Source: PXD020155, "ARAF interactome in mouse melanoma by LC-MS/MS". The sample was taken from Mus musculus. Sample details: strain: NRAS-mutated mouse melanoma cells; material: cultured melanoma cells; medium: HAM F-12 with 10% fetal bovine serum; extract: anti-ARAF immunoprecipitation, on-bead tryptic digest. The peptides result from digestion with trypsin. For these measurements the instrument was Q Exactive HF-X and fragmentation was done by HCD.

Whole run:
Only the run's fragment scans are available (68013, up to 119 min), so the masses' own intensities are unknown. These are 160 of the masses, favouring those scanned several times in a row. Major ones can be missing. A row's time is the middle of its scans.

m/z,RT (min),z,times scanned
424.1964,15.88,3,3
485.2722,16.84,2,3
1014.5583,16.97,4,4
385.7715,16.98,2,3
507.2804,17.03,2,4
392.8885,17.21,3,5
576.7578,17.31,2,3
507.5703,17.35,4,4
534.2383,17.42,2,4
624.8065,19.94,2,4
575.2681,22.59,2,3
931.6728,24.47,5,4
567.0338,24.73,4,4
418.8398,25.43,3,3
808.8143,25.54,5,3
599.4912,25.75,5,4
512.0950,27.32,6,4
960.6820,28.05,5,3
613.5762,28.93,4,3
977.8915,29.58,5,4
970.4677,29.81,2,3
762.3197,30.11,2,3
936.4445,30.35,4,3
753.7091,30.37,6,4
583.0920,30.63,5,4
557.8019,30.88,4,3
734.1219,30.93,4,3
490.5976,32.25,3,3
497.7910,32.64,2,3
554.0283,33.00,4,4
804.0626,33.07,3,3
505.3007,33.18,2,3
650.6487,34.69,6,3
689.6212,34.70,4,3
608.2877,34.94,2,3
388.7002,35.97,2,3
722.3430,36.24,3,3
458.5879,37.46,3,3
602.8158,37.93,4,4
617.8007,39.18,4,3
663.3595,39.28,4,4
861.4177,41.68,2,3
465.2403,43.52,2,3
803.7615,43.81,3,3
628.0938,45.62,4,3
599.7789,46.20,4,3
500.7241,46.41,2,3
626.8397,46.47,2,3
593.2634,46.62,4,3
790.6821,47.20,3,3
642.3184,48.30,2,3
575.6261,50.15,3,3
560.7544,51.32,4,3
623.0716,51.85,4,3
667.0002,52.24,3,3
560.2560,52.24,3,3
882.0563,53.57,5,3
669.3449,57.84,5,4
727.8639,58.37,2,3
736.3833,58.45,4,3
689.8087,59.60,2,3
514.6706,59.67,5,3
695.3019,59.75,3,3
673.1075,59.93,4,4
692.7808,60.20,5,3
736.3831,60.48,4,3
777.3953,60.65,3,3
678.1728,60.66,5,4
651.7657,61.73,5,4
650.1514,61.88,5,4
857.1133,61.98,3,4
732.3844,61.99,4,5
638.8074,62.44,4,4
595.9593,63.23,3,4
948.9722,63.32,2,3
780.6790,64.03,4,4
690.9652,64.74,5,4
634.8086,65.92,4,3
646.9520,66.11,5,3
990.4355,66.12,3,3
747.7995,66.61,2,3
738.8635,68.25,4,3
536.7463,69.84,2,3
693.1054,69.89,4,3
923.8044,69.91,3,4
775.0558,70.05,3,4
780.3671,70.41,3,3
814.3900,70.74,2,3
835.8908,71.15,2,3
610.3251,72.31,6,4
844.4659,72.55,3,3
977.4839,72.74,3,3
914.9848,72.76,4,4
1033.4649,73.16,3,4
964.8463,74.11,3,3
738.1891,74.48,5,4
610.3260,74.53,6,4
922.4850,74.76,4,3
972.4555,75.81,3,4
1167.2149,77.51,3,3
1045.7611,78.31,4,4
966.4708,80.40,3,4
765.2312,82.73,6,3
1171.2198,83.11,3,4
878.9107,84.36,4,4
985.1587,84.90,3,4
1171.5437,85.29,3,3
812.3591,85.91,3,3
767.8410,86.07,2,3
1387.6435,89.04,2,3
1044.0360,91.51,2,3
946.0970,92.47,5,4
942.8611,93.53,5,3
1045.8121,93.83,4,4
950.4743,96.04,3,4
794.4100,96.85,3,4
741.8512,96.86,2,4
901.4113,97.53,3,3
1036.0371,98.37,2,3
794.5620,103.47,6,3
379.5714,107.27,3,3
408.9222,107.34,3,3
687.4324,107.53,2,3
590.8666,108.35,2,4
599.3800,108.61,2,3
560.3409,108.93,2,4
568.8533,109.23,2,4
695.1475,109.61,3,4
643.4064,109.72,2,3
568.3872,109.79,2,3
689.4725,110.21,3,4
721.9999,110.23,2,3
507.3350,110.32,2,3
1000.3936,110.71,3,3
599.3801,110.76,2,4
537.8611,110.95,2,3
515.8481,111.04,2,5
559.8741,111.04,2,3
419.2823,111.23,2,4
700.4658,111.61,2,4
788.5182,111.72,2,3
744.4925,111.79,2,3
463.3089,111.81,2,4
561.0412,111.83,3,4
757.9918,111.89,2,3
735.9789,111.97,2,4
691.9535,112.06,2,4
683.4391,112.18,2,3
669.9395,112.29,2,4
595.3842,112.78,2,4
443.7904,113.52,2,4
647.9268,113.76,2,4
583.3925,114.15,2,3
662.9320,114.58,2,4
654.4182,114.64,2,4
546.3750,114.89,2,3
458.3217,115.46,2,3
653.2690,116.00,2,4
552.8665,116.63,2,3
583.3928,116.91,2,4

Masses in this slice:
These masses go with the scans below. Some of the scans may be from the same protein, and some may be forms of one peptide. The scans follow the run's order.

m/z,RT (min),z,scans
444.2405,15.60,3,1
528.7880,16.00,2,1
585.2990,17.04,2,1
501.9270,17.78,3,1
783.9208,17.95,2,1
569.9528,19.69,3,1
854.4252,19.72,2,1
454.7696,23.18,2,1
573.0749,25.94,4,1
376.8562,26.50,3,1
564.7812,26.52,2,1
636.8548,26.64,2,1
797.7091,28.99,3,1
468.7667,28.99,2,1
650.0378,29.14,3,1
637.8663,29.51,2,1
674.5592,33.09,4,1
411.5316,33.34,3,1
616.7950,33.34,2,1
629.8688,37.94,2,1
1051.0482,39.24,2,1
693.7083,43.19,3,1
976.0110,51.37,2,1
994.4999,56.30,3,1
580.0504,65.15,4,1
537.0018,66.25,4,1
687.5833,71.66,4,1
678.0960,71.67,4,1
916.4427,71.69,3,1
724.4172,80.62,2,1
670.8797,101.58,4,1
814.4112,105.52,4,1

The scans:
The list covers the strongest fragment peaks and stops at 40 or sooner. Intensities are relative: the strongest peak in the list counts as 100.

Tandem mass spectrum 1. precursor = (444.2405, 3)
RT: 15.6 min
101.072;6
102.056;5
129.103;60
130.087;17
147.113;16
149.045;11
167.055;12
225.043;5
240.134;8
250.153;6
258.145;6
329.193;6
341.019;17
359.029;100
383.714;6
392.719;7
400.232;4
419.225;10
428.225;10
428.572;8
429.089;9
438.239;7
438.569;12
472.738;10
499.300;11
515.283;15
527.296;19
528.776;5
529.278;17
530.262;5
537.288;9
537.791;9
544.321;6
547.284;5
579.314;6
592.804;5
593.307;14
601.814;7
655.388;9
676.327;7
Explained peaks: 147.113 is y1; 419.225 is y4; 547.284 is y5; 676.327 is y6; 428.225 is b4; 527.296 is b5; 655.388 is b6; 392.719 is b7 2+; 528.776 is b10 2+; 592.804 is b11 2+; 129.103 is y1-H2O; 130.087 is y1-NH3; 258.145 is y2-NH3; 529.278 is y5-H2O; 530.262 is y5-NH3; 383.714 is b7-H2O 2+; 400.232 is a4; 499.300 is a5; 438.239 is precursor-H2O 3+; 438.569 is precursor-NH3 3+; 101.072 is immonium Q; 102.056 is immonium E
Ranking: {"AAREVKEQSGQK": "very strong"}

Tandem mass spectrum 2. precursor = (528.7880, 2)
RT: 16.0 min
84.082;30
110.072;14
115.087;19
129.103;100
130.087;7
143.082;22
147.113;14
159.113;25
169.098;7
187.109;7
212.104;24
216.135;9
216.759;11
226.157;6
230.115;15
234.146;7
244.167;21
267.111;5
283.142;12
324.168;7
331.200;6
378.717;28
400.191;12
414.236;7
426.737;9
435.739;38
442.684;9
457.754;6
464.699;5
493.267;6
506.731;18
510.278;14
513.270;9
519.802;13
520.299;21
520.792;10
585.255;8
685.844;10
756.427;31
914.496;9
Explained peaks: 147.113 is y1; 244.167 is y2; 331.200 is y3; 756.427 is y7; 378.717 is y7 2+; 414.236 is y8 2+; 914.496 is y9; 457.754 is y9 2+; 493.267 is y10 2+; 143.082 is b2; 230.115 is b3; 129.103 is y1-H2O; 130.087 is y1-NH3; 226.157 is y2-H2O; 212.104 is b3-H2O; 283.142 is b4-H2O; 115.087 is a2; 513.270 is internal-PAKES; 84.082 is immonium K-NH3
Ranking: {"AASAPAKESPK": "very strong"}

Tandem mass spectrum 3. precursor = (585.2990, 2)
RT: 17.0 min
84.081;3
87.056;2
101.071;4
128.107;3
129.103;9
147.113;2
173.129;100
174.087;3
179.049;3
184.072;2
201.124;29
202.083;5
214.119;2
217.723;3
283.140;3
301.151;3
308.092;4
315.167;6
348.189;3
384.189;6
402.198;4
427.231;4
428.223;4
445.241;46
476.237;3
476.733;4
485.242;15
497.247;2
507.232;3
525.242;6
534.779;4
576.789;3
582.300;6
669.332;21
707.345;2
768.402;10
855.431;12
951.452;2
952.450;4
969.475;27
Explained peaks: 147.113 is y1; 348.189 is y4; 445.241 is y5; 582.300 is y6; 669.332 is y7; 768.402 is y8; 855.431 is y9; 428.223 is y9 2+; 969.475 is y10; 485.242 is y10 2+; 534.779 is y11 2+; 201.124 is b2; 315.167 is b3; 402.198 is b4; 129.103 is y1-H2O; 427.231 is y5-H2O; 283.140 is y6-NH3 2+; 952.450 is y10-NH3; 476.237 is y10-H2O 2+; 476.733 is y10-NH3 2+; 384.189 is b4-H2O; 707.345 is b7-H2O; 173.129 is a2; 576.789 is precursor-NH3 2+; 174.087 is internal-NS-CO; 184.072 is internal-NS-H2O; 202.083 is internal-NS; 214.119 is internal-VN; 301.151 is internal-VNS; 84.081 is immonium K-NH3; 87.056 is immonium N
Ranking: {"TVNSVSHPGSGK": "very strong"}

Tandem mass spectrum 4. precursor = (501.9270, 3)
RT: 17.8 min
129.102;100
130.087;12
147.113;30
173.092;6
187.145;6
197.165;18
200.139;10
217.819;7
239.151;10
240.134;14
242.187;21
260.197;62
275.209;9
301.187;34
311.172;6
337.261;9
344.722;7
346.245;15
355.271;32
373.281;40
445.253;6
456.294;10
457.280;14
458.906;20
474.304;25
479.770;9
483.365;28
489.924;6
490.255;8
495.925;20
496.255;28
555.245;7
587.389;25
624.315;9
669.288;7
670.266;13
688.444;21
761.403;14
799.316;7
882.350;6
Explained peaks: 147.113 is y1; 275.209 is y2; 346.245 is y3; 474.304 is y4; 587.389 is y5; 688.444 is y6; 344.722 is y6 2+; 624.315 is y11 2+; 129.102 is y1-H2O; 130.087 is y1-NH3; 456.294 is y4-H2O; 457.280 is y4-NH3; 239.151 is b2-H2O; 240.134 is b2-NH3; 311.172 is b3-NH3; 555.245 is b5-NH3; 669.288 is b6-H2O; 670.266 is b6-NH3; 799.316 is b7-NH3; 495.925 is precursor-H2O 3+; 496.255 is precursor-NH3 3+
Ranking: {"QKAEDDETLQAKK": "very strong"}

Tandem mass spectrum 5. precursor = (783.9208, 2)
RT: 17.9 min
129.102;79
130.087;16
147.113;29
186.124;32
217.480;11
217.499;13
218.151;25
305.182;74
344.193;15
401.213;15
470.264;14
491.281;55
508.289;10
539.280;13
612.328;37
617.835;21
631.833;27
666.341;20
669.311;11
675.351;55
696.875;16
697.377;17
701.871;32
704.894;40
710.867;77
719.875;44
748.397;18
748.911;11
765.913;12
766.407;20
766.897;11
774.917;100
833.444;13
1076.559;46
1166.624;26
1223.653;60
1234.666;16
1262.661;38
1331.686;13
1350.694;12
Explained peaks: 147.113 is y1; 218.151 is y2; 305.182 is y3; 491.281 is y5; 833.444 is y8; 1166.624 is y11; 1223.653 is y12; 612.328 is y12 2+; 704.894 is y14 2+; 748.397 is y15 2+; 344.193 is b4; 401.213 is b5; 1076.559 is b11; 1262.661 is b13; 631.833 is b13 2+; 675.351 is b14 2+; 710.867 is b15 2+; 129.102 is y1-H2O; 130.087 is y1-NH3; 1331.686 is b14-H2O; 666.341 is b14-H2O 2+; 701.871 is b15-H2O 2+; 1234.666 is a13; 774.917 is precursor-H2O 2+; 186.124 is internal-GK
Ranking: {"ASGKGPHVRADSVSAK": "very strong"}

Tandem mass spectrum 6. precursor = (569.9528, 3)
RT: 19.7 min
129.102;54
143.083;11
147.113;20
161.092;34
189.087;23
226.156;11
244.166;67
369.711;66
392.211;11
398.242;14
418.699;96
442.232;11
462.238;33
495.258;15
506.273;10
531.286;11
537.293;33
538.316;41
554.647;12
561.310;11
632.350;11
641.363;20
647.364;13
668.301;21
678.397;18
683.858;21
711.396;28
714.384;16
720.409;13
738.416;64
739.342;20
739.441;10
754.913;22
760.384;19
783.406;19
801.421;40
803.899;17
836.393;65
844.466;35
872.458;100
Explained peaks: 147.113 is y1; 244.166 is y2; 668.301 is y5; 739.342 is y6; 836.393 is y7; 418.699 is y7 2+; 760.384 is y14 2+; 803.899 is y15 2+; 189.087 is b2; 714.384 is b7; 801.421 is b8; 872.458 is b9; 129.102 is y1-H2O; 226.156 is y2-H2O; 442.232 is y4-H3PO4; 641.363 is y6-H3PO4; 738.416 is y7-H3PO4; 369.711 is y7-H3PO4 2+; 647.364 is y13-H3PO4 2+; 711.396 is y14-H3PO4 2+; 754.913 is y15-H3PO4 2+; 783.406 is b8-H2O; 392.211 is b8-H2O 2+; 683.858 is b14-H3PO4 2+; 161.092 is a2; 844.466 is a9; 537.293 is precursor-H3PO4 3+; 143.083 is internal-AA
Ranking: {"TSQVRAASAPAKES[Phospho]PK": "very strong"}

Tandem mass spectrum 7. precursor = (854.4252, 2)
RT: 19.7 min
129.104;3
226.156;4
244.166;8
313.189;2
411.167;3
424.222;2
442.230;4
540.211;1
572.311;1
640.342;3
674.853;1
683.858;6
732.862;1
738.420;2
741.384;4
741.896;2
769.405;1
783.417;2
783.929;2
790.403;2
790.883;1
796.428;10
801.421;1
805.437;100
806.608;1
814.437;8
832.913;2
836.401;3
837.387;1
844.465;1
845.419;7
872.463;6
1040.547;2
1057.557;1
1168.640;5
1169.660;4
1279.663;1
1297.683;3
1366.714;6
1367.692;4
The same neutral mass as scan 6, at another charge and at about the same time. Recurring here: scan 6's b8, b9, y2 and y7.
Explained peaks: 244.166 is y2; 411.167 is y3; 540.211 is y4; 836.401 is y7; 572.311 is b5; 801.421 is b8; 872.463 is b9; 1040.547 is b11; 1168.640 is b12; 1297.683 is b13; 129.104 is y1-H2O; 226.156 is y2-H2O; 313.189 is y3-H3PO4; 442.230 is y4-H3PO4; 738.420 is y7-H3PO4; 783.417 is b8-H2O; 1279.663 is b13-H2O; 640.342 is b13-H2O 2+; 1366.714 is b14-H3PO4; 683.858 is b14-H3PO4 2+; 844.465 is a9; 805.437 is precursor-H3PO4 2+; 845.419 is precursor-H2O 2+
Ranking: {"TSQVRAASAPAKES[Phospho]PK": "strong"}

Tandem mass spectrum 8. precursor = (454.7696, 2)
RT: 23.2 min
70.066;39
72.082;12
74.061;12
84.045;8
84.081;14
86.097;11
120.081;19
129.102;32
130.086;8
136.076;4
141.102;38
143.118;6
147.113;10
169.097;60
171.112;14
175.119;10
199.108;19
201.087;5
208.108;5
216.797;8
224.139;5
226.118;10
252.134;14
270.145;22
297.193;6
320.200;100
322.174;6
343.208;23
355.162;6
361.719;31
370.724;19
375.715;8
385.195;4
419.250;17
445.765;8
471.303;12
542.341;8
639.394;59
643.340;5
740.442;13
Explained peaks: 175.119 is y1; 343.208 is y3; 471.303 is y4; 542.341 is y5; 639.394 is y6; 320.200 is y6 2+; 740.442 is y7; 370.724 is y7 2+; 419.250 is y8 2+; 169.097 is b2; 270.145 is b3; 361.719 is y7-H2O 2+; 252.134 is b3-H2O; 141.102 is a2; 445.765 is precursor-H2O 2+; 171.112 is internal-PT-CO; 199.108 is internal-PT; 297.193 is internal-PAK; 70.066 is immonium P; 74.061 is immonium T; 84.081 is immonium K-NH3
Ranking: {"APTPAKPAR": "very strong"}

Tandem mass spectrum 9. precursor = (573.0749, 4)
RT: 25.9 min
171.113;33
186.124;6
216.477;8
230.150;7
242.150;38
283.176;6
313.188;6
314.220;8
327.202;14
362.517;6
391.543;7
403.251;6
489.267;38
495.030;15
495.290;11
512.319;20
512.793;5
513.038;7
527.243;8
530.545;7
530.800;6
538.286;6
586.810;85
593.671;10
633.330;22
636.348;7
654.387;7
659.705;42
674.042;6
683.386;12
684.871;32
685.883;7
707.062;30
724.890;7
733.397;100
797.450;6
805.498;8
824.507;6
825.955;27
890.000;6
Explained peaks: 538.286 is y10 2+; 586.810 is y11 2+; 391.543 is y11 3+; 636.348 is y12 2+; 684.871 is y13 2+; 733.397 is y14 2+; 489.267 is y14 3+; 797.450 is y15 2+; 825.955 is y16 2+; 890.000 is y17 2+; 593.671 is y17 3+; 659.705 is y19 3+; 683.386 is y20 3+; 512.793 is y20 4+; 707.062 is y21 3+; 530.545 is y21 4+; 171.113 is b2; 242.150 is b3; 313.188 is b4; 724.890 is y14-NH3 2+; 186.124 is internal-KG; 230.150 is internal-TK; 283.176 is internal-GKP; 314.220 is internal-KGK; 327.202 is internal-PTK; 512.319 is internal-PTKGK; 530.800 is y21 4+ 13C
Ranking: {"AVAAPTKGKPPVPNSTVSARGQR": "very strong"}

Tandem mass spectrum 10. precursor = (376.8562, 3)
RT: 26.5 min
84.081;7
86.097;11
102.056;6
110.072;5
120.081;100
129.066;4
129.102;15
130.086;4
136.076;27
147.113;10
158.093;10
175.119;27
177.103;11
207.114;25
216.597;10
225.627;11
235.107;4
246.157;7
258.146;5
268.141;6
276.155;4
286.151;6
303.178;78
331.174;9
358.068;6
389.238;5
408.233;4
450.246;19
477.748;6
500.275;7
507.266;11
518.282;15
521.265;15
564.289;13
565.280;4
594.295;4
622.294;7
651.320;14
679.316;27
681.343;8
Explained peaks: 175.119 is y1; 246.157 is y2; 303.178 is y3; 450.246 is y4; 225.627 is y4 2+; 507.266 is y5; 564.289 is y6; 651.320 is y7; 477.748 is y9 2+; 521.265 is y10 2+; 331.174 is b3; 622.294 is b6; 679.316 is b7; 158.093 is y1-NH3; 286.151 is y3-NH3; 129.066 is internal-GA; 207.114 is internal-FS-CO; 235.107 is internal-FS; 120.081 is immonium F
Ranking: {"SSRFSGGFGAR": "very strong"}

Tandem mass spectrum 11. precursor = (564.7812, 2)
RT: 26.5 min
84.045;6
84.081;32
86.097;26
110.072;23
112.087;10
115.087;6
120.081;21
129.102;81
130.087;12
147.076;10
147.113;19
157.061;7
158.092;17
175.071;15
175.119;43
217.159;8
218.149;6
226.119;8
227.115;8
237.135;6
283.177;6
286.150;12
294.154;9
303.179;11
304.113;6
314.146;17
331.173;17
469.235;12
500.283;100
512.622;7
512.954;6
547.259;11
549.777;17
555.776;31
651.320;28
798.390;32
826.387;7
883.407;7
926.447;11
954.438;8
The same neutral mass as scan 10, in a different charge state and at about the same time. Shared peaks include scan 10's b3, y1, y3 and y7.
Explained peaks: 175.119 is y1; 303.179 is y3; 651.320 is y7; 798.390 is y8; 175.071 is b2; 331.173 is b3; 826.387 is b8; 883.407 is b9; 954.438 is b10; 158.092 is y1-NH3; 286.150 is y3-NH3; 469.235 is y9-NH3 2+; 157.061 is b2-H2O; 314.146 is b3-NH3; 547.259 is b5-H2O; 147.076 is a2; 926.447 is a10; 555.776 is precursor-H2O 2+; 112.087 is immonium R-NH3; 120.081 is immonium F
Ranking: {"SSRFSGGFGAR": "very strong"}

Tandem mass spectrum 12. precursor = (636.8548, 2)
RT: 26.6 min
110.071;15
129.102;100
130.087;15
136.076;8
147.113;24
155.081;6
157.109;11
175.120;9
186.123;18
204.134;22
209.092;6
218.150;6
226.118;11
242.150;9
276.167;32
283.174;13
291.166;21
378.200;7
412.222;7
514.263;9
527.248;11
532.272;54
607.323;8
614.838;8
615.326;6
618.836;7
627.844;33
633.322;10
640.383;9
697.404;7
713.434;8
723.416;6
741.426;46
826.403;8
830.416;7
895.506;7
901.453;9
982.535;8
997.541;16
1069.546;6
Explained peaks: 147.113 is y1; 204.134 is y2; 291.166 is y3; 378.200 is y4; 532.272 is y6; 633.322 is y7; 640.383 is b6; 741.426 is b7; 895.506 is b9; 982.535 is b10; 1069.546 is b11; 129.102 is y1-H2O; 130.087 is y1-NH3; 186.123 is y2-H2O; 514.263 is y6-H2O; 723.416 is b7-H2O; 713.434 is a7; 627.844 is precursor-H2O 2+; 155.081 is internal-PG
Ranking: {"RPVSTVTPGSSGK": "strong"}

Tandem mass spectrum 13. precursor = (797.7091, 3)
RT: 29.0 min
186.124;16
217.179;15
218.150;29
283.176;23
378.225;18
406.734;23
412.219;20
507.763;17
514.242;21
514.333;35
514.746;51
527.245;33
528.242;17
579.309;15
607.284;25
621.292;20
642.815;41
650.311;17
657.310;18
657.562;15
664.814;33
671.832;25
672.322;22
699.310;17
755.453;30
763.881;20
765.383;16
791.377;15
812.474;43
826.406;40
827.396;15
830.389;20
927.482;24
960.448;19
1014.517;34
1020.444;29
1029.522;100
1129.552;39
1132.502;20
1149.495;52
Explained peaks: 218.150 is y2; 514.333 is y5; 755.453 is y8; 378.225 is y8 2+; 812.474 is y9; 406.734 is y9 2+; 927.482 is y10; 1014.517 is y11; 507.763 is y11 2+; 1129.552 is y12; 765.383 is y16 2+; 960.448 is y20 2+; 1020.444 is b10; 1149.495 is b11
Ranking: {"KEDVSESSSAELDSDGPGSPAKAK": "strong"}

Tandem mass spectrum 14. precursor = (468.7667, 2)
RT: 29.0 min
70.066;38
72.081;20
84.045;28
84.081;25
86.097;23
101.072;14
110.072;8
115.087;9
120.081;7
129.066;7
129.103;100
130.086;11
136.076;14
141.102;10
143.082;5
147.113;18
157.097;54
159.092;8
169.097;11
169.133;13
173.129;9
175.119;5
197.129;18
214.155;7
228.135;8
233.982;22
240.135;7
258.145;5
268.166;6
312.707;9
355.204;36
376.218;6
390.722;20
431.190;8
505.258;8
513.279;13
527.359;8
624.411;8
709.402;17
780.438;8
Explained peaks: 147.113 is y1; 376.218 is y3; 513.279 is y4; 709.402 is y6; 355.204 is y6 2+; 780.438 is y7; 390.722 is y7 2+; 157.097 is b2; 228.135 is b3; 130.086 is y1-NH3; 258.145 is y2-NH3; 129.103 is a2; 141.102 is internal-AP-CO; 169.097 is internal-AP; 169.133 is internal-PV-CO; 197.129 is internal-PV; 268.166 is internal-VAP; 70.066 is immonium P; 72.081 is immonium V; 84.045 is immonium Q-NH3; 84.081 is immonium K-NH3; 101.072 is immonium Q; 110.072 is immonium H
Ranking: {"GVAPVHTQK": "very strong"}

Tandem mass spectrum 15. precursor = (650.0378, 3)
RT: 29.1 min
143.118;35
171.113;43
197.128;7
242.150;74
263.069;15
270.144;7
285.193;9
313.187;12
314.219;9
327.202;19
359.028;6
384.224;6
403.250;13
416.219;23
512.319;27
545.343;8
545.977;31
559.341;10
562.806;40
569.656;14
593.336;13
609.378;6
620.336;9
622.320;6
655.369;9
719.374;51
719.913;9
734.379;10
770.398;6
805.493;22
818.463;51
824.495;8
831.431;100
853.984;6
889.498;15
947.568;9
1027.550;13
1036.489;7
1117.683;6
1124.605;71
Relative to scan 9, this peptide measures about 341.18 Da lighter. Recurring here: scan 9's b2, b3 and b4. Moved by the same mass, divided by the ion's charge: that scan's y11 2+ to 416.219 (y8 2+ here), y14 2+ to 562.806 (y11 2+ here), y16 2+ to 655.369 (y13 2+ here), y20 3+ to 569.656 (y17 3+ here), y21 3+ to 593.336 (y18 3+ here).
Explained peaks: 620.336 is y6; 734.379 is y7; 831.431 is y8; 416.219 is y8 2+; 1027.550 is y10; 1124.605 is y11; 562.806 is y11 2+; 655.369 is y13 2+; 818.463 is y16 2+; 853.984 is y17 2+; 569.656 is y17 3+; 889.498 is y18 2+; 593.336 is y18 3+; 171.113 is b2; 242.150 is b3; 313.187 is b4; 824.495 is b9; 559.341 is b12 2+; 143.118 is a2; 285.193 is a4; 197.128 is internal-PV; 270.144 is internal-APT; 314.219 is internal-KGK; 327.202 is internal-PTK; 384.224 is internal-PTKG; 512.319 is internal-PTKGK
Ranking: {"AVAAPTKGKPPVPNSTVSAR": "strong"}

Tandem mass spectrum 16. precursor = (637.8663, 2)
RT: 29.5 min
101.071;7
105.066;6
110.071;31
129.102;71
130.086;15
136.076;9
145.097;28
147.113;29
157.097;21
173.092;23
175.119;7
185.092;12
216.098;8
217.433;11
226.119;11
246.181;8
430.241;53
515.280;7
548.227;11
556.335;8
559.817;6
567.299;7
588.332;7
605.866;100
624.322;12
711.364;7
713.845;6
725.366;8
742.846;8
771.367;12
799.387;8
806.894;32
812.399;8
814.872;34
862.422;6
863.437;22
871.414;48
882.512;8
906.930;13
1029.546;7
Explained peaks: 147.113 is y1; 246.181 is y2; 559.817 is y10 2+; 588.332 is y11 2+; 157.097 is b2; 882.512 is b9; 1029.546 is b10; 515.280 is b10 2+; 130.086 is y1-NH3; 556.335 is y11-CH4SO 2+; 226.119 is b3-H2O; 129.102 is a2; 605.866 is precursor-CH4SO 2+; 216.098 is internal-GSA; 101.071 is immonium Q
Ranking: {"VGSAALRVQM[Oxidation]VK": "strong"}

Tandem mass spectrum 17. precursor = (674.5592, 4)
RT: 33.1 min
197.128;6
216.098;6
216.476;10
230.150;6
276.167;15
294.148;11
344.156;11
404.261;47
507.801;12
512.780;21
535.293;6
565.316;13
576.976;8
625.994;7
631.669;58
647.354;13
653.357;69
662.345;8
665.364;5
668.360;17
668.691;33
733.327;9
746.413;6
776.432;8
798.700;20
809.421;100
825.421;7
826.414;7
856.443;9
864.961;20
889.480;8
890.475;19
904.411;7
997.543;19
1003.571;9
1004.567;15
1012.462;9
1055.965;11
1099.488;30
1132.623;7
Explained peaks: 746.413 is y7; 904.411 is y16 2+; 1012.462 is y18 2+; 1055.965 is y19 2+; 1099.488 is y20 2+; 733.327 is y20 3+; 798.700 is y22 3+
Ranking: {"VSDPVSSSESSDQEKEEEAATERAK": "strong"}

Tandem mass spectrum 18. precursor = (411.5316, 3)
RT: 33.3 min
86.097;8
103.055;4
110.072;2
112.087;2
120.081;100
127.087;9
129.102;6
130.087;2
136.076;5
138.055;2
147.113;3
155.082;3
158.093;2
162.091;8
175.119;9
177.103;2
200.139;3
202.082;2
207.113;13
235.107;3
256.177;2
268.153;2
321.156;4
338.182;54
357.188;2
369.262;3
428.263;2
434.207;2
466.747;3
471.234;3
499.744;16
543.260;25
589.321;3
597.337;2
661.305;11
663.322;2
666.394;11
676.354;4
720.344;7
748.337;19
Explained peaks: 175.119 is y1; 338.182 is y2; 471.234 is y8 2+; 499.744 is y9 2+; 543.260 is y10 2+; 235.107 is b2; 158.093 is y1-NH3; 321.156 is y2-NH3; 663.322 is y5-NH3; 720.344 is y6-NH3; 434.207 is y7-NH3 2+; 207.113 is a2; 202.082 is internal-SGG; 112.087 is immonium R-NH3; 120.081 is immonium F; 136.076 is immonium Y
Ranking: {"FSGGFGARDYR": "very strong"}

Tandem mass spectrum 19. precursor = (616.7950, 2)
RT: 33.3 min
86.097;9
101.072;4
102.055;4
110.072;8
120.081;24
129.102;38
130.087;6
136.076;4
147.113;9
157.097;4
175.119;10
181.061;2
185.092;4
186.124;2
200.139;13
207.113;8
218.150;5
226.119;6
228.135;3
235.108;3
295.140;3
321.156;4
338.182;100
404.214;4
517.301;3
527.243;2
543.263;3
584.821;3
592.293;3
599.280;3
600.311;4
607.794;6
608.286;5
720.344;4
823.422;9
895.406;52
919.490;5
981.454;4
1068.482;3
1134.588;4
The same neutral mass as scan 18, in a different charge state and at about the same time. The peaks in common include scan 18's b2, y1, y2 and y10 2+.
Explained peaks: 175.119 is y1; 338.182 is y2; 543.263 is y10 2+; 235.108 is b2; 895.406 is b9; 321.156 is y2-NH3; 720.344 is y6-NH3; 981.454 is y9-NH3; 1068.482 is y10-NH3; 207.113 is a2; 607.794 is precursor-H2O 2+; 608.286 is precursor-NH3 2+; 120.081 is immonium F; 136.076 is immonium Y
Ranking: {"FSGGFGARDYR": "strong"}

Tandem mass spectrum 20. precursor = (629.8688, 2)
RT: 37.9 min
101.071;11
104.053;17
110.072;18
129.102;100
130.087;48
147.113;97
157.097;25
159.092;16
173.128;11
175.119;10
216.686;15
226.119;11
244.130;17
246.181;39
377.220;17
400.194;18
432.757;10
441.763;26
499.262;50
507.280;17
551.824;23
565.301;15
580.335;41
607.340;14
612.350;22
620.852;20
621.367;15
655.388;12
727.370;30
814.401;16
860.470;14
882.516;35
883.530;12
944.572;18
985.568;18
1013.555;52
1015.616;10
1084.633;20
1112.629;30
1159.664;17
Against scan 16, this peptide measures about 16.00 Da lighter. Recurring here: scan 16's b2, b9, y1 and y2. Shifted by that mass, divided by the ion's charge: scan 16's b10 to 1013.555, b10 2+ to 507.280, y10 2+ to 551.824, y11 2+ to 580.335.
Explained peaks: 147.113 is y1; 246.181 is y2; 377.220 is y3; 944.572 is y8; 1015.616 is y9; 551.824 is y10 2+; 1159.664 is y11; 580.335 is y11 2+; 157.097 is b2; 244.130 is b3; 655.388 is b7; 882.516 is b9; 441.763 is b9 2+; 1013.555 is b10; 507.280 is b10 2+; 1112.629 is b11; 130.087 is y1-NH3; 1084.633 is y10-H2O; 226.119 is b3-H2O; 432.757 is b9-H2O 2+; 129.102 is a2; 985.568 is a10; 101.071 is immonium Q; 104.053 is immonium M
Ranking: {"VGSAALRVQMVK": "very strong"}
Likely co-fragmented peptide: RGGEVLDSSQDDIKLEK [z=3] - 400.194 is b4; 499.262 is b5; 612.350 is b6; 727.370 is b7; 814.401 is b8; 860.470 is y7

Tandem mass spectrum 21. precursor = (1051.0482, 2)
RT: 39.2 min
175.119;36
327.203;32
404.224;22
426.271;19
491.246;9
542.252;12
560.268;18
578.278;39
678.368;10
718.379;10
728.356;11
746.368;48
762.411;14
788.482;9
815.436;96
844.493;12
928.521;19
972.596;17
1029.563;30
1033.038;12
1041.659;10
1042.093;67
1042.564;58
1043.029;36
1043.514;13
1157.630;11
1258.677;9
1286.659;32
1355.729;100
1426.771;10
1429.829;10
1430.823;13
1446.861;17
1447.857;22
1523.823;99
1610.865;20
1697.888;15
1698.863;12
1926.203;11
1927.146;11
Explained peaks: 175.119 is y1; 404.224 is y3; 718.379 is y6; 815.436 is y7; 928.521 is y8; 1029.563 is y9; 1157.630 is y10; 1258.677 is y11; 1355.729 is y12; 678.368 is y12 2+; 1426.771 is y13; 1523.823 is y14; 762.411 is y14 2+; 1610.865 is y15; 491.246 is b5; 578.278 is b6; 746.368 is b8; 1286.659 is b13; 560.268 is b6-H2O; 728.356 is b8-H2O
Ranking: {"KSTSSSPAPTQTLPNSITQR": "very strong"}

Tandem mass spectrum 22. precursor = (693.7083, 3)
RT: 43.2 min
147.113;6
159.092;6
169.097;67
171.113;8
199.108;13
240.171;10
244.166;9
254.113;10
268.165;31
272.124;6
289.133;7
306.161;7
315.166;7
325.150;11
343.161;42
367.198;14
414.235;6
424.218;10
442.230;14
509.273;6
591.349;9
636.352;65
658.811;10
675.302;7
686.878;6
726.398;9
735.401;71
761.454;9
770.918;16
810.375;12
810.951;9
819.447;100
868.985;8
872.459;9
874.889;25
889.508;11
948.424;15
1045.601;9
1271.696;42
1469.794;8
Explained peaks: 147.113 is y1; 591.349 is y5; 761.454 is y7; 889.508 is y8; 1045.601 is y10; 1271.696 is y12; 636.352 is y12 2+; 686.878 is y13 2+; 1469.794 is y14; 735.401 is y14 2+; 770.918 is y15 2+; 819.447 is y16 2+; 868.985 is y17 2+; 272.124 is b3; 343.161 is b4; 442.230 is b5; 726.398 is y14-H2O 2+; 254.113 is b3-H2O; 325.150 is b4-H2O; 424.218 is b5-H2O; 315.166 is a4; 414.235 is a5; 169.097 is internal-PA; 171.113 is internal-AV; 199.108 is internal-PT; 268.165 is internal-PAV; 367.198 is internal-PAPT
Ranking: {"SSPAVPAPTPEGVQAVNTTKK": "very strong"}

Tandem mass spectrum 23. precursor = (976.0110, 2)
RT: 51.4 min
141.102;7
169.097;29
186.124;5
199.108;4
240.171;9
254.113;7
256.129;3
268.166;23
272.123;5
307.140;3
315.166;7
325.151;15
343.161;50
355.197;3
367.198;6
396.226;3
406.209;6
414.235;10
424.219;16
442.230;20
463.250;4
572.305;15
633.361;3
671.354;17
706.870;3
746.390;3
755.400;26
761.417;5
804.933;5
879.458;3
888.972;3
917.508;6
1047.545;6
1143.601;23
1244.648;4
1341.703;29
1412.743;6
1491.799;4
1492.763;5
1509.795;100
Relative to scan 22, this peptide measures about 128.10 Da lighter. Shared peaks include that scan's b3, b4 and b5. Moved by the same mass: that scan's y5 to 463.250 (y4 here), y7 to 633.361 (y6 here), y8 to 761.417 (y7 here), y10 to 917.508 (y9 here), y12 to 1143.601 (y11 here).
Explained peaks: 463.250 is y4; 633.361 is y6; 761.417 is y7; 917.508 is y9; 1143.601 is y11; 572.305 is y11 2+; 1244.648 is y12; 1341.703 is y13; 671.354 is y13 2+; 1412.743 is y14; 706.870 is y14 2+; 1509.795 is y15; 755.400 is y15 2+; 804.933 is y16 2+; 888.972 is y18 2+; 272.123 is b3; 343.161 is b4; 442.230 is b5; 1492.763 is y15-NH3; 746.390 is y15-H2O 2+; 254.113 is b3-H2O; 325.151 is b4-H2O; 424.219 is b5-H2O; 315.166 is a4; 414.235 is a5; 141.102 is internal-PA-CO; 169.097 is internal-PA; 199.108 is internal-PT; 256.129 is internal-SPA; 268.166 is internal-PAV; 355.197 is internal-SPAV; 367.198 is internal-PAPT
Ranking: {"SSPAVPAPTPEGVQAVNTTK": "very strong"}

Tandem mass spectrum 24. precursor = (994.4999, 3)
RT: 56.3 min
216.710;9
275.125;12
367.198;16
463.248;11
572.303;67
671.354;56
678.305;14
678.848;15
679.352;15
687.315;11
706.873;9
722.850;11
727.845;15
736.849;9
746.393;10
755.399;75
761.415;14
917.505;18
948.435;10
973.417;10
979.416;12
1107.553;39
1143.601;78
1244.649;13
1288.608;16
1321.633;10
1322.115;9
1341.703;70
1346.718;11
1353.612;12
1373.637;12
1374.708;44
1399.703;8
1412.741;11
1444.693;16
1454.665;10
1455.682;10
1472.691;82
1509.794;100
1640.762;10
Against scan 23, the neutral mass is about 1030.47 Da heavier. The peaks in common include that scan's y11 2+, y12, y13, y13 2+, y14, y14 2+, y15 and y15 2+. Moved by the same mass: that scan's b5 to 1472.691 (b14 here).
Explained peaks: 463.248 is y4; 761.415 is y7; 917.505 is y9; 1143.601 is y11; 572.303 is y11 2+; 1244.649 is y12; 1341.703 is y13; 671.354 is y13 2+; 1412.741 is y14; 706.873 is y14 2+; 1509.794 is y15; 755.399 is y15 2+; 687.315 is b13 2+; 1472.691 is b14; 736.849 is b14 2+; 746.393 is y15-H2O 2+; 1107.553 is b11-H3PO4; 678.305 is b13-H2O 2+; 1374.708 is b14-H3PO4; 727.845 is b14-H2O 2+; 1444.693 is a14; 367.198 is internal-PAPT
Ranking: {"S[Phospho]PPVSVNRNSSPAVPAPTPEGVQAVNTTK": "moderate", "SPPVSVNRNSS[Phospho]PAVPAPTPEGVQAVNTTK": "very weak"}
The doubt is over which residue is modified.

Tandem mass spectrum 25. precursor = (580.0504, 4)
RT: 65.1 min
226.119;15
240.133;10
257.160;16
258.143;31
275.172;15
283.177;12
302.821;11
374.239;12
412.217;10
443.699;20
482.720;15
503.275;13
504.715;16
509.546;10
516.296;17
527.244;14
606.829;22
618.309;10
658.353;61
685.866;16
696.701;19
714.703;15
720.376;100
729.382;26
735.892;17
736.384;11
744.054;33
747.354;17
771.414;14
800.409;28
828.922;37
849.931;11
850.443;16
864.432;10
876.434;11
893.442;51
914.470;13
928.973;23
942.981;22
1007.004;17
Explained peaks: 275.172 is y2; 374.239 is y3; 503.275 is y4; 618.309 is y5; 747.354 is y6; 658.353 is y17 3+; 696.701 is y18 3+; 720.376 is y19 3+; 744.054 is y20 3+; 685.866 is b13 2+; 729.382 is b14 2+; 850.443 is b16 2+; 257.160 is y2-H2O; 258.143 is y2-NH3; 736.384 is b8-H2O
Ranking: {"SAADGPRVFRVVDSIEDEVQK": "very strong"}

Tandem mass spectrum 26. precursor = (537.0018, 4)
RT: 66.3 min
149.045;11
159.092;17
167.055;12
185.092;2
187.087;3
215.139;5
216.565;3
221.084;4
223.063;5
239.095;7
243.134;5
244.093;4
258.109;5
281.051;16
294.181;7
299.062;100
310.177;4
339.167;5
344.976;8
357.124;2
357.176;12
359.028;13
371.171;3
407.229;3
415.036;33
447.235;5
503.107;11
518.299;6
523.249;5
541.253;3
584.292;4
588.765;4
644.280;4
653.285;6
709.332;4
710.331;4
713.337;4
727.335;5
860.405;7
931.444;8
Explained peaks: 310.177 is y2; 447.235 is y3; 584.292 is y4; 713.337 is y5; 860.405 is y6; 931.444 is y7; 588.765 is y9 2+; 653.285 is y10 2+; 258.109 is b2; 357.176 is b3; 541.253 is b5; 727.335 is b6; 644.280 is y10-H2O 2+; 339.167 is b3-H2O; 523.249 is b5-H2O; 709.332 is b6-H2O; 371.171 is internal-PSW; 159.092 is immonium W
Ranking: {"QEVPSWLENMAFEHHYK": "very strong"}

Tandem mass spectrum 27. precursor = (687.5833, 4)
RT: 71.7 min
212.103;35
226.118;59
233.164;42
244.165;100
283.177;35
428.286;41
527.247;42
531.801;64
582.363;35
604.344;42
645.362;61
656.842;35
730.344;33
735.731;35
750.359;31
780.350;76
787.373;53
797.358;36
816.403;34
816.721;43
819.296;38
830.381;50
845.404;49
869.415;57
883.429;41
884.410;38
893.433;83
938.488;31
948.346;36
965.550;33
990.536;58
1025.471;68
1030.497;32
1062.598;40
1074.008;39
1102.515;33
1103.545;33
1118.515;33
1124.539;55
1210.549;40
Explained peaks: 244.165 is y2; 582.363 is y5; 965.550 is y9; 1062.598 is y10; 531.801 is y10 2+; 1030.497 is y19 2+; 1074.008 is y20 2+; 1124.539 is y21 2+; 893.433 is y16-NH3 2+
Ranking: {"AAASAQTSSAVETLPMMPPQSAPIQPK with a potassium ion in place of a proton (+37.956 Da) (unlocalised)": "weak"}

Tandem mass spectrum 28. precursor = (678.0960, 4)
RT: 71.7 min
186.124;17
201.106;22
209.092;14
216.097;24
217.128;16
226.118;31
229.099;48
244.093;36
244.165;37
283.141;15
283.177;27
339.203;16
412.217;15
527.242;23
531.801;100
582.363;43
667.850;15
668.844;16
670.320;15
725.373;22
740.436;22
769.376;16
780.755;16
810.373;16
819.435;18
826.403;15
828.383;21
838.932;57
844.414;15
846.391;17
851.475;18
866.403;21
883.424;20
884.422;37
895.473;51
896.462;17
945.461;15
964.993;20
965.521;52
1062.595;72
Explained peaks: 244.165 is y2; 582.363 is y5; 740.436 is y7; 1062.595 is y10; 531.801 is y10 2+; 846.391 is b10; 945.461 is b11; 851.475 is y8-NH3; 283.141 is b4-H2O; 670.320 is b8-H2O; 828.383 is b10-H2O; 186.124 is a3; 339.203 is internal-PIQ
Ranking: {"AAASAQTSSAVETLPMMPPQSAPIQPK": "weak"}

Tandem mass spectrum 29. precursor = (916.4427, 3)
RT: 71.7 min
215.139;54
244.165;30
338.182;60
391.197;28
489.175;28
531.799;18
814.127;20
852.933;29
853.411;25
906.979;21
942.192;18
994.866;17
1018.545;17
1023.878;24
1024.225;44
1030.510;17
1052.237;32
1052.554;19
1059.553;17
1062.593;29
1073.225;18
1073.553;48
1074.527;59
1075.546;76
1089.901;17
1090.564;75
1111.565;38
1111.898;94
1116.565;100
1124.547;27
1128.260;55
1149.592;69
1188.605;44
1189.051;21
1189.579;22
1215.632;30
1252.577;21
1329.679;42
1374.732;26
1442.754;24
Explained peaks: no ion series assigned
Ranking: not identified

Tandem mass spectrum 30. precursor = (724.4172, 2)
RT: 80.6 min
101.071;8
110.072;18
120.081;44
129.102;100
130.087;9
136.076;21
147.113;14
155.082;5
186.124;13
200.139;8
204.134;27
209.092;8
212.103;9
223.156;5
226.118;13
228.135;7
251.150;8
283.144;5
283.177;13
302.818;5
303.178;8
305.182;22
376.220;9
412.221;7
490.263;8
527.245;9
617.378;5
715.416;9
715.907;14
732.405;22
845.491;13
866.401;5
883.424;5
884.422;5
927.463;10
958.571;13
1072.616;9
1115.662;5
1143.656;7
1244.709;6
Explained peaks: 147.113 is y1; 204.134 is y2; 305.182 is y3; 376.220 is y4; 490.263 is y5; 617.378 is b5; 732.405 is b6; 845.491 is b7; 958.571 is b8; 1072.616 is b9; 1143.656 is b10; 1244.709 is b11; 129.102 is y1-H2O; 130.087 is y1-NH3; 186.124 is y2-H2O; 1115.662 is a10; 715.416 is precursor-H2O 2+; 715.907 is precursor-NH3 2+; 200.139 is internal-LN-CO; 228.135 is internal-LN; 120.081 is immonium F
Ranking: {"RSFLLDLLNATGK": "very strong"}

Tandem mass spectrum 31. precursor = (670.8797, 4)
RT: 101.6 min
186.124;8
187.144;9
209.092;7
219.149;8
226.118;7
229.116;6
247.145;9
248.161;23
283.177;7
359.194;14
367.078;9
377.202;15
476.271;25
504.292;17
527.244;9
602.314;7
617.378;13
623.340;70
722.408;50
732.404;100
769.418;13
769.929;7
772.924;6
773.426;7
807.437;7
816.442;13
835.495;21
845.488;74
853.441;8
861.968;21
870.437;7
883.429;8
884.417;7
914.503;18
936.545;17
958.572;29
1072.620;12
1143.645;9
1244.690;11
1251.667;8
Relative to scan 30, this peptide measures about 1232.67 Da heavier. Shared peaks include that scan's b5, b6, b7, b8, b9, b10 and b11.
Explained peaks: 248.161 is y2; 377.202 is y3; 476.271 is y4; 623.340 is y5; 722.408 is y6; 835.495 is y7; 936.545 is y8; 861.968 is y16 2+; 504.292 is b4; 617.378 is b5; 732.404 is b6; 845.488 is b7; 958.572 is b8; 1072.620 is b9; 1143.645 is b10; 1244.690 is b11; 772.924 is b14 2+; 816.442 is b15 2+; 359.194 is y3-H2O; 807.437 is b15-H2O 2+; 914.503 is b17-H2O 2+; 186.124 is internal-GK; 219.149 is internal-VF-CO; 229.116 is internal-LD; 247.145 is internal-VF; 773.426 is b14 2+ 13C
Ranking: {"RSFLLDLLNATGKDSLTLVFVETK": "very strong"}

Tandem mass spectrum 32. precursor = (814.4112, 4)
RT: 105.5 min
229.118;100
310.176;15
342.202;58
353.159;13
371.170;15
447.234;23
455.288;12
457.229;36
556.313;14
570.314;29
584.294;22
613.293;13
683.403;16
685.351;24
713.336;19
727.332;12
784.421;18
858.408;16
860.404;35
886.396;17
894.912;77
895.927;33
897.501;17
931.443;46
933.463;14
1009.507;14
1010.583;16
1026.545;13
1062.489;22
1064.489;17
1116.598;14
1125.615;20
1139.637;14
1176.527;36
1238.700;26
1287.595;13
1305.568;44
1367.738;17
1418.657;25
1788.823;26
Against scan 26, the neutral mass is about 1109.64 Da heavier. Recurring here: that scan's y2, y3, y4, y5, y6 and y7. Shifted by that mass: that scan's b2 to 1367.738 (b12 here).
Explained peaks: 310.176 is y2; 447.234 is y3; 584.294 is y4; 713.336 is y5; 860.404 is y6; 931.443 is y7; 1062.489 is y8; 1176.527 is y9; 1305.568 is y10; 1418.657 is y11; 1788.823 is y14; 894.912 is y14 2+; 933.463 is y23 3+; 1009.507 is y25 3+; 229.118 is b2; 342.202 is b3; 457.229 is b4; 570.314 is b5; 683.403 is b6; 1238.700 is b11; 1367.738 is b12; 886.396 is y14-NH3 2+; 1064.489 is y17-NH3 2+; 353.159 is internal-PSW-H2O; 371.170 is internal-PSW; 455.288 is internal-LLDL
Ranking: {"DLLDLLVEAKQEVPSWLENMAFEHHYK": "very strong"}

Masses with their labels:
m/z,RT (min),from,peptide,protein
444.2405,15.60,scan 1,AAREVKEQSGQK,Tcof1
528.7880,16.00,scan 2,AASAPAKESPK,Tcof1
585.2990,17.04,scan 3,TVNSVSHPGSGK,Tcof1
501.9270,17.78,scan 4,QKAEDDETLQAKK,Tcof1
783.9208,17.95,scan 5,ASGKGPHVRADSVSAK,Tcof1
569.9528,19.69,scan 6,TSQVRAASAPAKES[Phospho]PK,Tcof1
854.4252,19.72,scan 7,TSQVRAASAPAKES[Phospho]PK,Tcof1
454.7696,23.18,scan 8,APTPAKPAR,Tcof1
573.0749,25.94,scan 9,AVAAPTKGKPPVPNSTVSARGQR,Tcof1
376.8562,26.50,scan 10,SSRFSGGFGAR,Ddx3x
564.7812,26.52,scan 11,SSRFSGGFGAR,Ddx3x
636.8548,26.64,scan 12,RPVSTVTPGSSGK,Tcof1
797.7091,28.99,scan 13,KEDVSESSSAELDSDGPGSPAKAK,Tcof1
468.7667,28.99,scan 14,GVAPVHTQK,Tcof1
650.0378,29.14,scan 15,AVAAPTKGKPPVPNSTVSAR,Tcof1
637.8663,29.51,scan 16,VGSAALRVQM[Oxidation]VK,Tcof1
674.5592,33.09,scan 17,VSDPVSSSESSDQEKEEEAATERAK,Tcof1
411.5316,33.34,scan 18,FSGGFGARDYR,Ddx3x (or a close relative)
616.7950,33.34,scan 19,FSGGFGARDYR,Ddx3x (or a close relative)
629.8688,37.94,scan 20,VGSAALRVQMVK,Tcof1
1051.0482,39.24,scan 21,KSTSSSPAPTQTLPNSITQR,Tcof1
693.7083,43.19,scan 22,SSPAVPAPTPEGVQAVNTTKK,Tcof1
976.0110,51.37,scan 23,SSPAVPAPTPEGVQAVNTTK,Tcof1
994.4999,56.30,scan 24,S[Phospho]PPVSVNRNSSPAVPAPTPEGVQAVNTTK (uncertain),"Tcof1, if the peptide is right"
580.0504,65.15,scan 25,SAADGPRVFRVVDSIEDEVQK,Farsa
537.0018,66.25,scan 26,QEVPSWLENMAFEHHYK,Ddx3x (or a close relative)
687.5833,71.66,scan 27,"AAASAQTSSAVETLPMMPPQSAPIQPK and a potassium ion in place of a proton (+37.956 Da), position not fixed by the fragments (only a guess)","Tcof1, if the peptide is right"
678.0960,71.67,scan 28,AAASAQTSSAVETLPMMPPQSAPIQPK (uncertain),"Tcof1, if the peptide is right"
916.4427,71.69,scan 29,not assigned,-
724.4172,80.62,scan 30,RSFLLDLLNATGK,Ddx3x (or a close relative)
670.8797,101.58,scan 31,RSFLLDLLNATGKDSLTLVFVETK,Ddx3x (or a close relative)
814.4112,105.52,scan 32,DLLDLLVEAKQEVPSWLENMAFEHHYK,Ddx3x (or a close relative)

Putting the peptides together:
- Scans 1, 2, 3, 4, 5, 6, 7, 8, 9, 12, 13, 14, 15, 16, 17, 20, 21, 22 and 23: 17 peptides of Treacle protein (Tcof1, O08784). These scans cover residues 26-37, 63-75, 78-102, 133-144, 246-254, 298-313, 447-459, 469-504, 641-649, 708-730, 781-796, 852-872 and 1123-1142 of its 1320 residues. Scans 24, 27 and 28 may belong here too.
- Scans 10, 11, 18, 19, 26, 30, 31 and 32: 6 peptides of ATP-dependent RNA helicase DDX3X (Ddx3x, Q62167). These scans cover residues 428-451, 555-581 and 590-603 of its 662 residues. 5 of the peptides could also come from a close relative.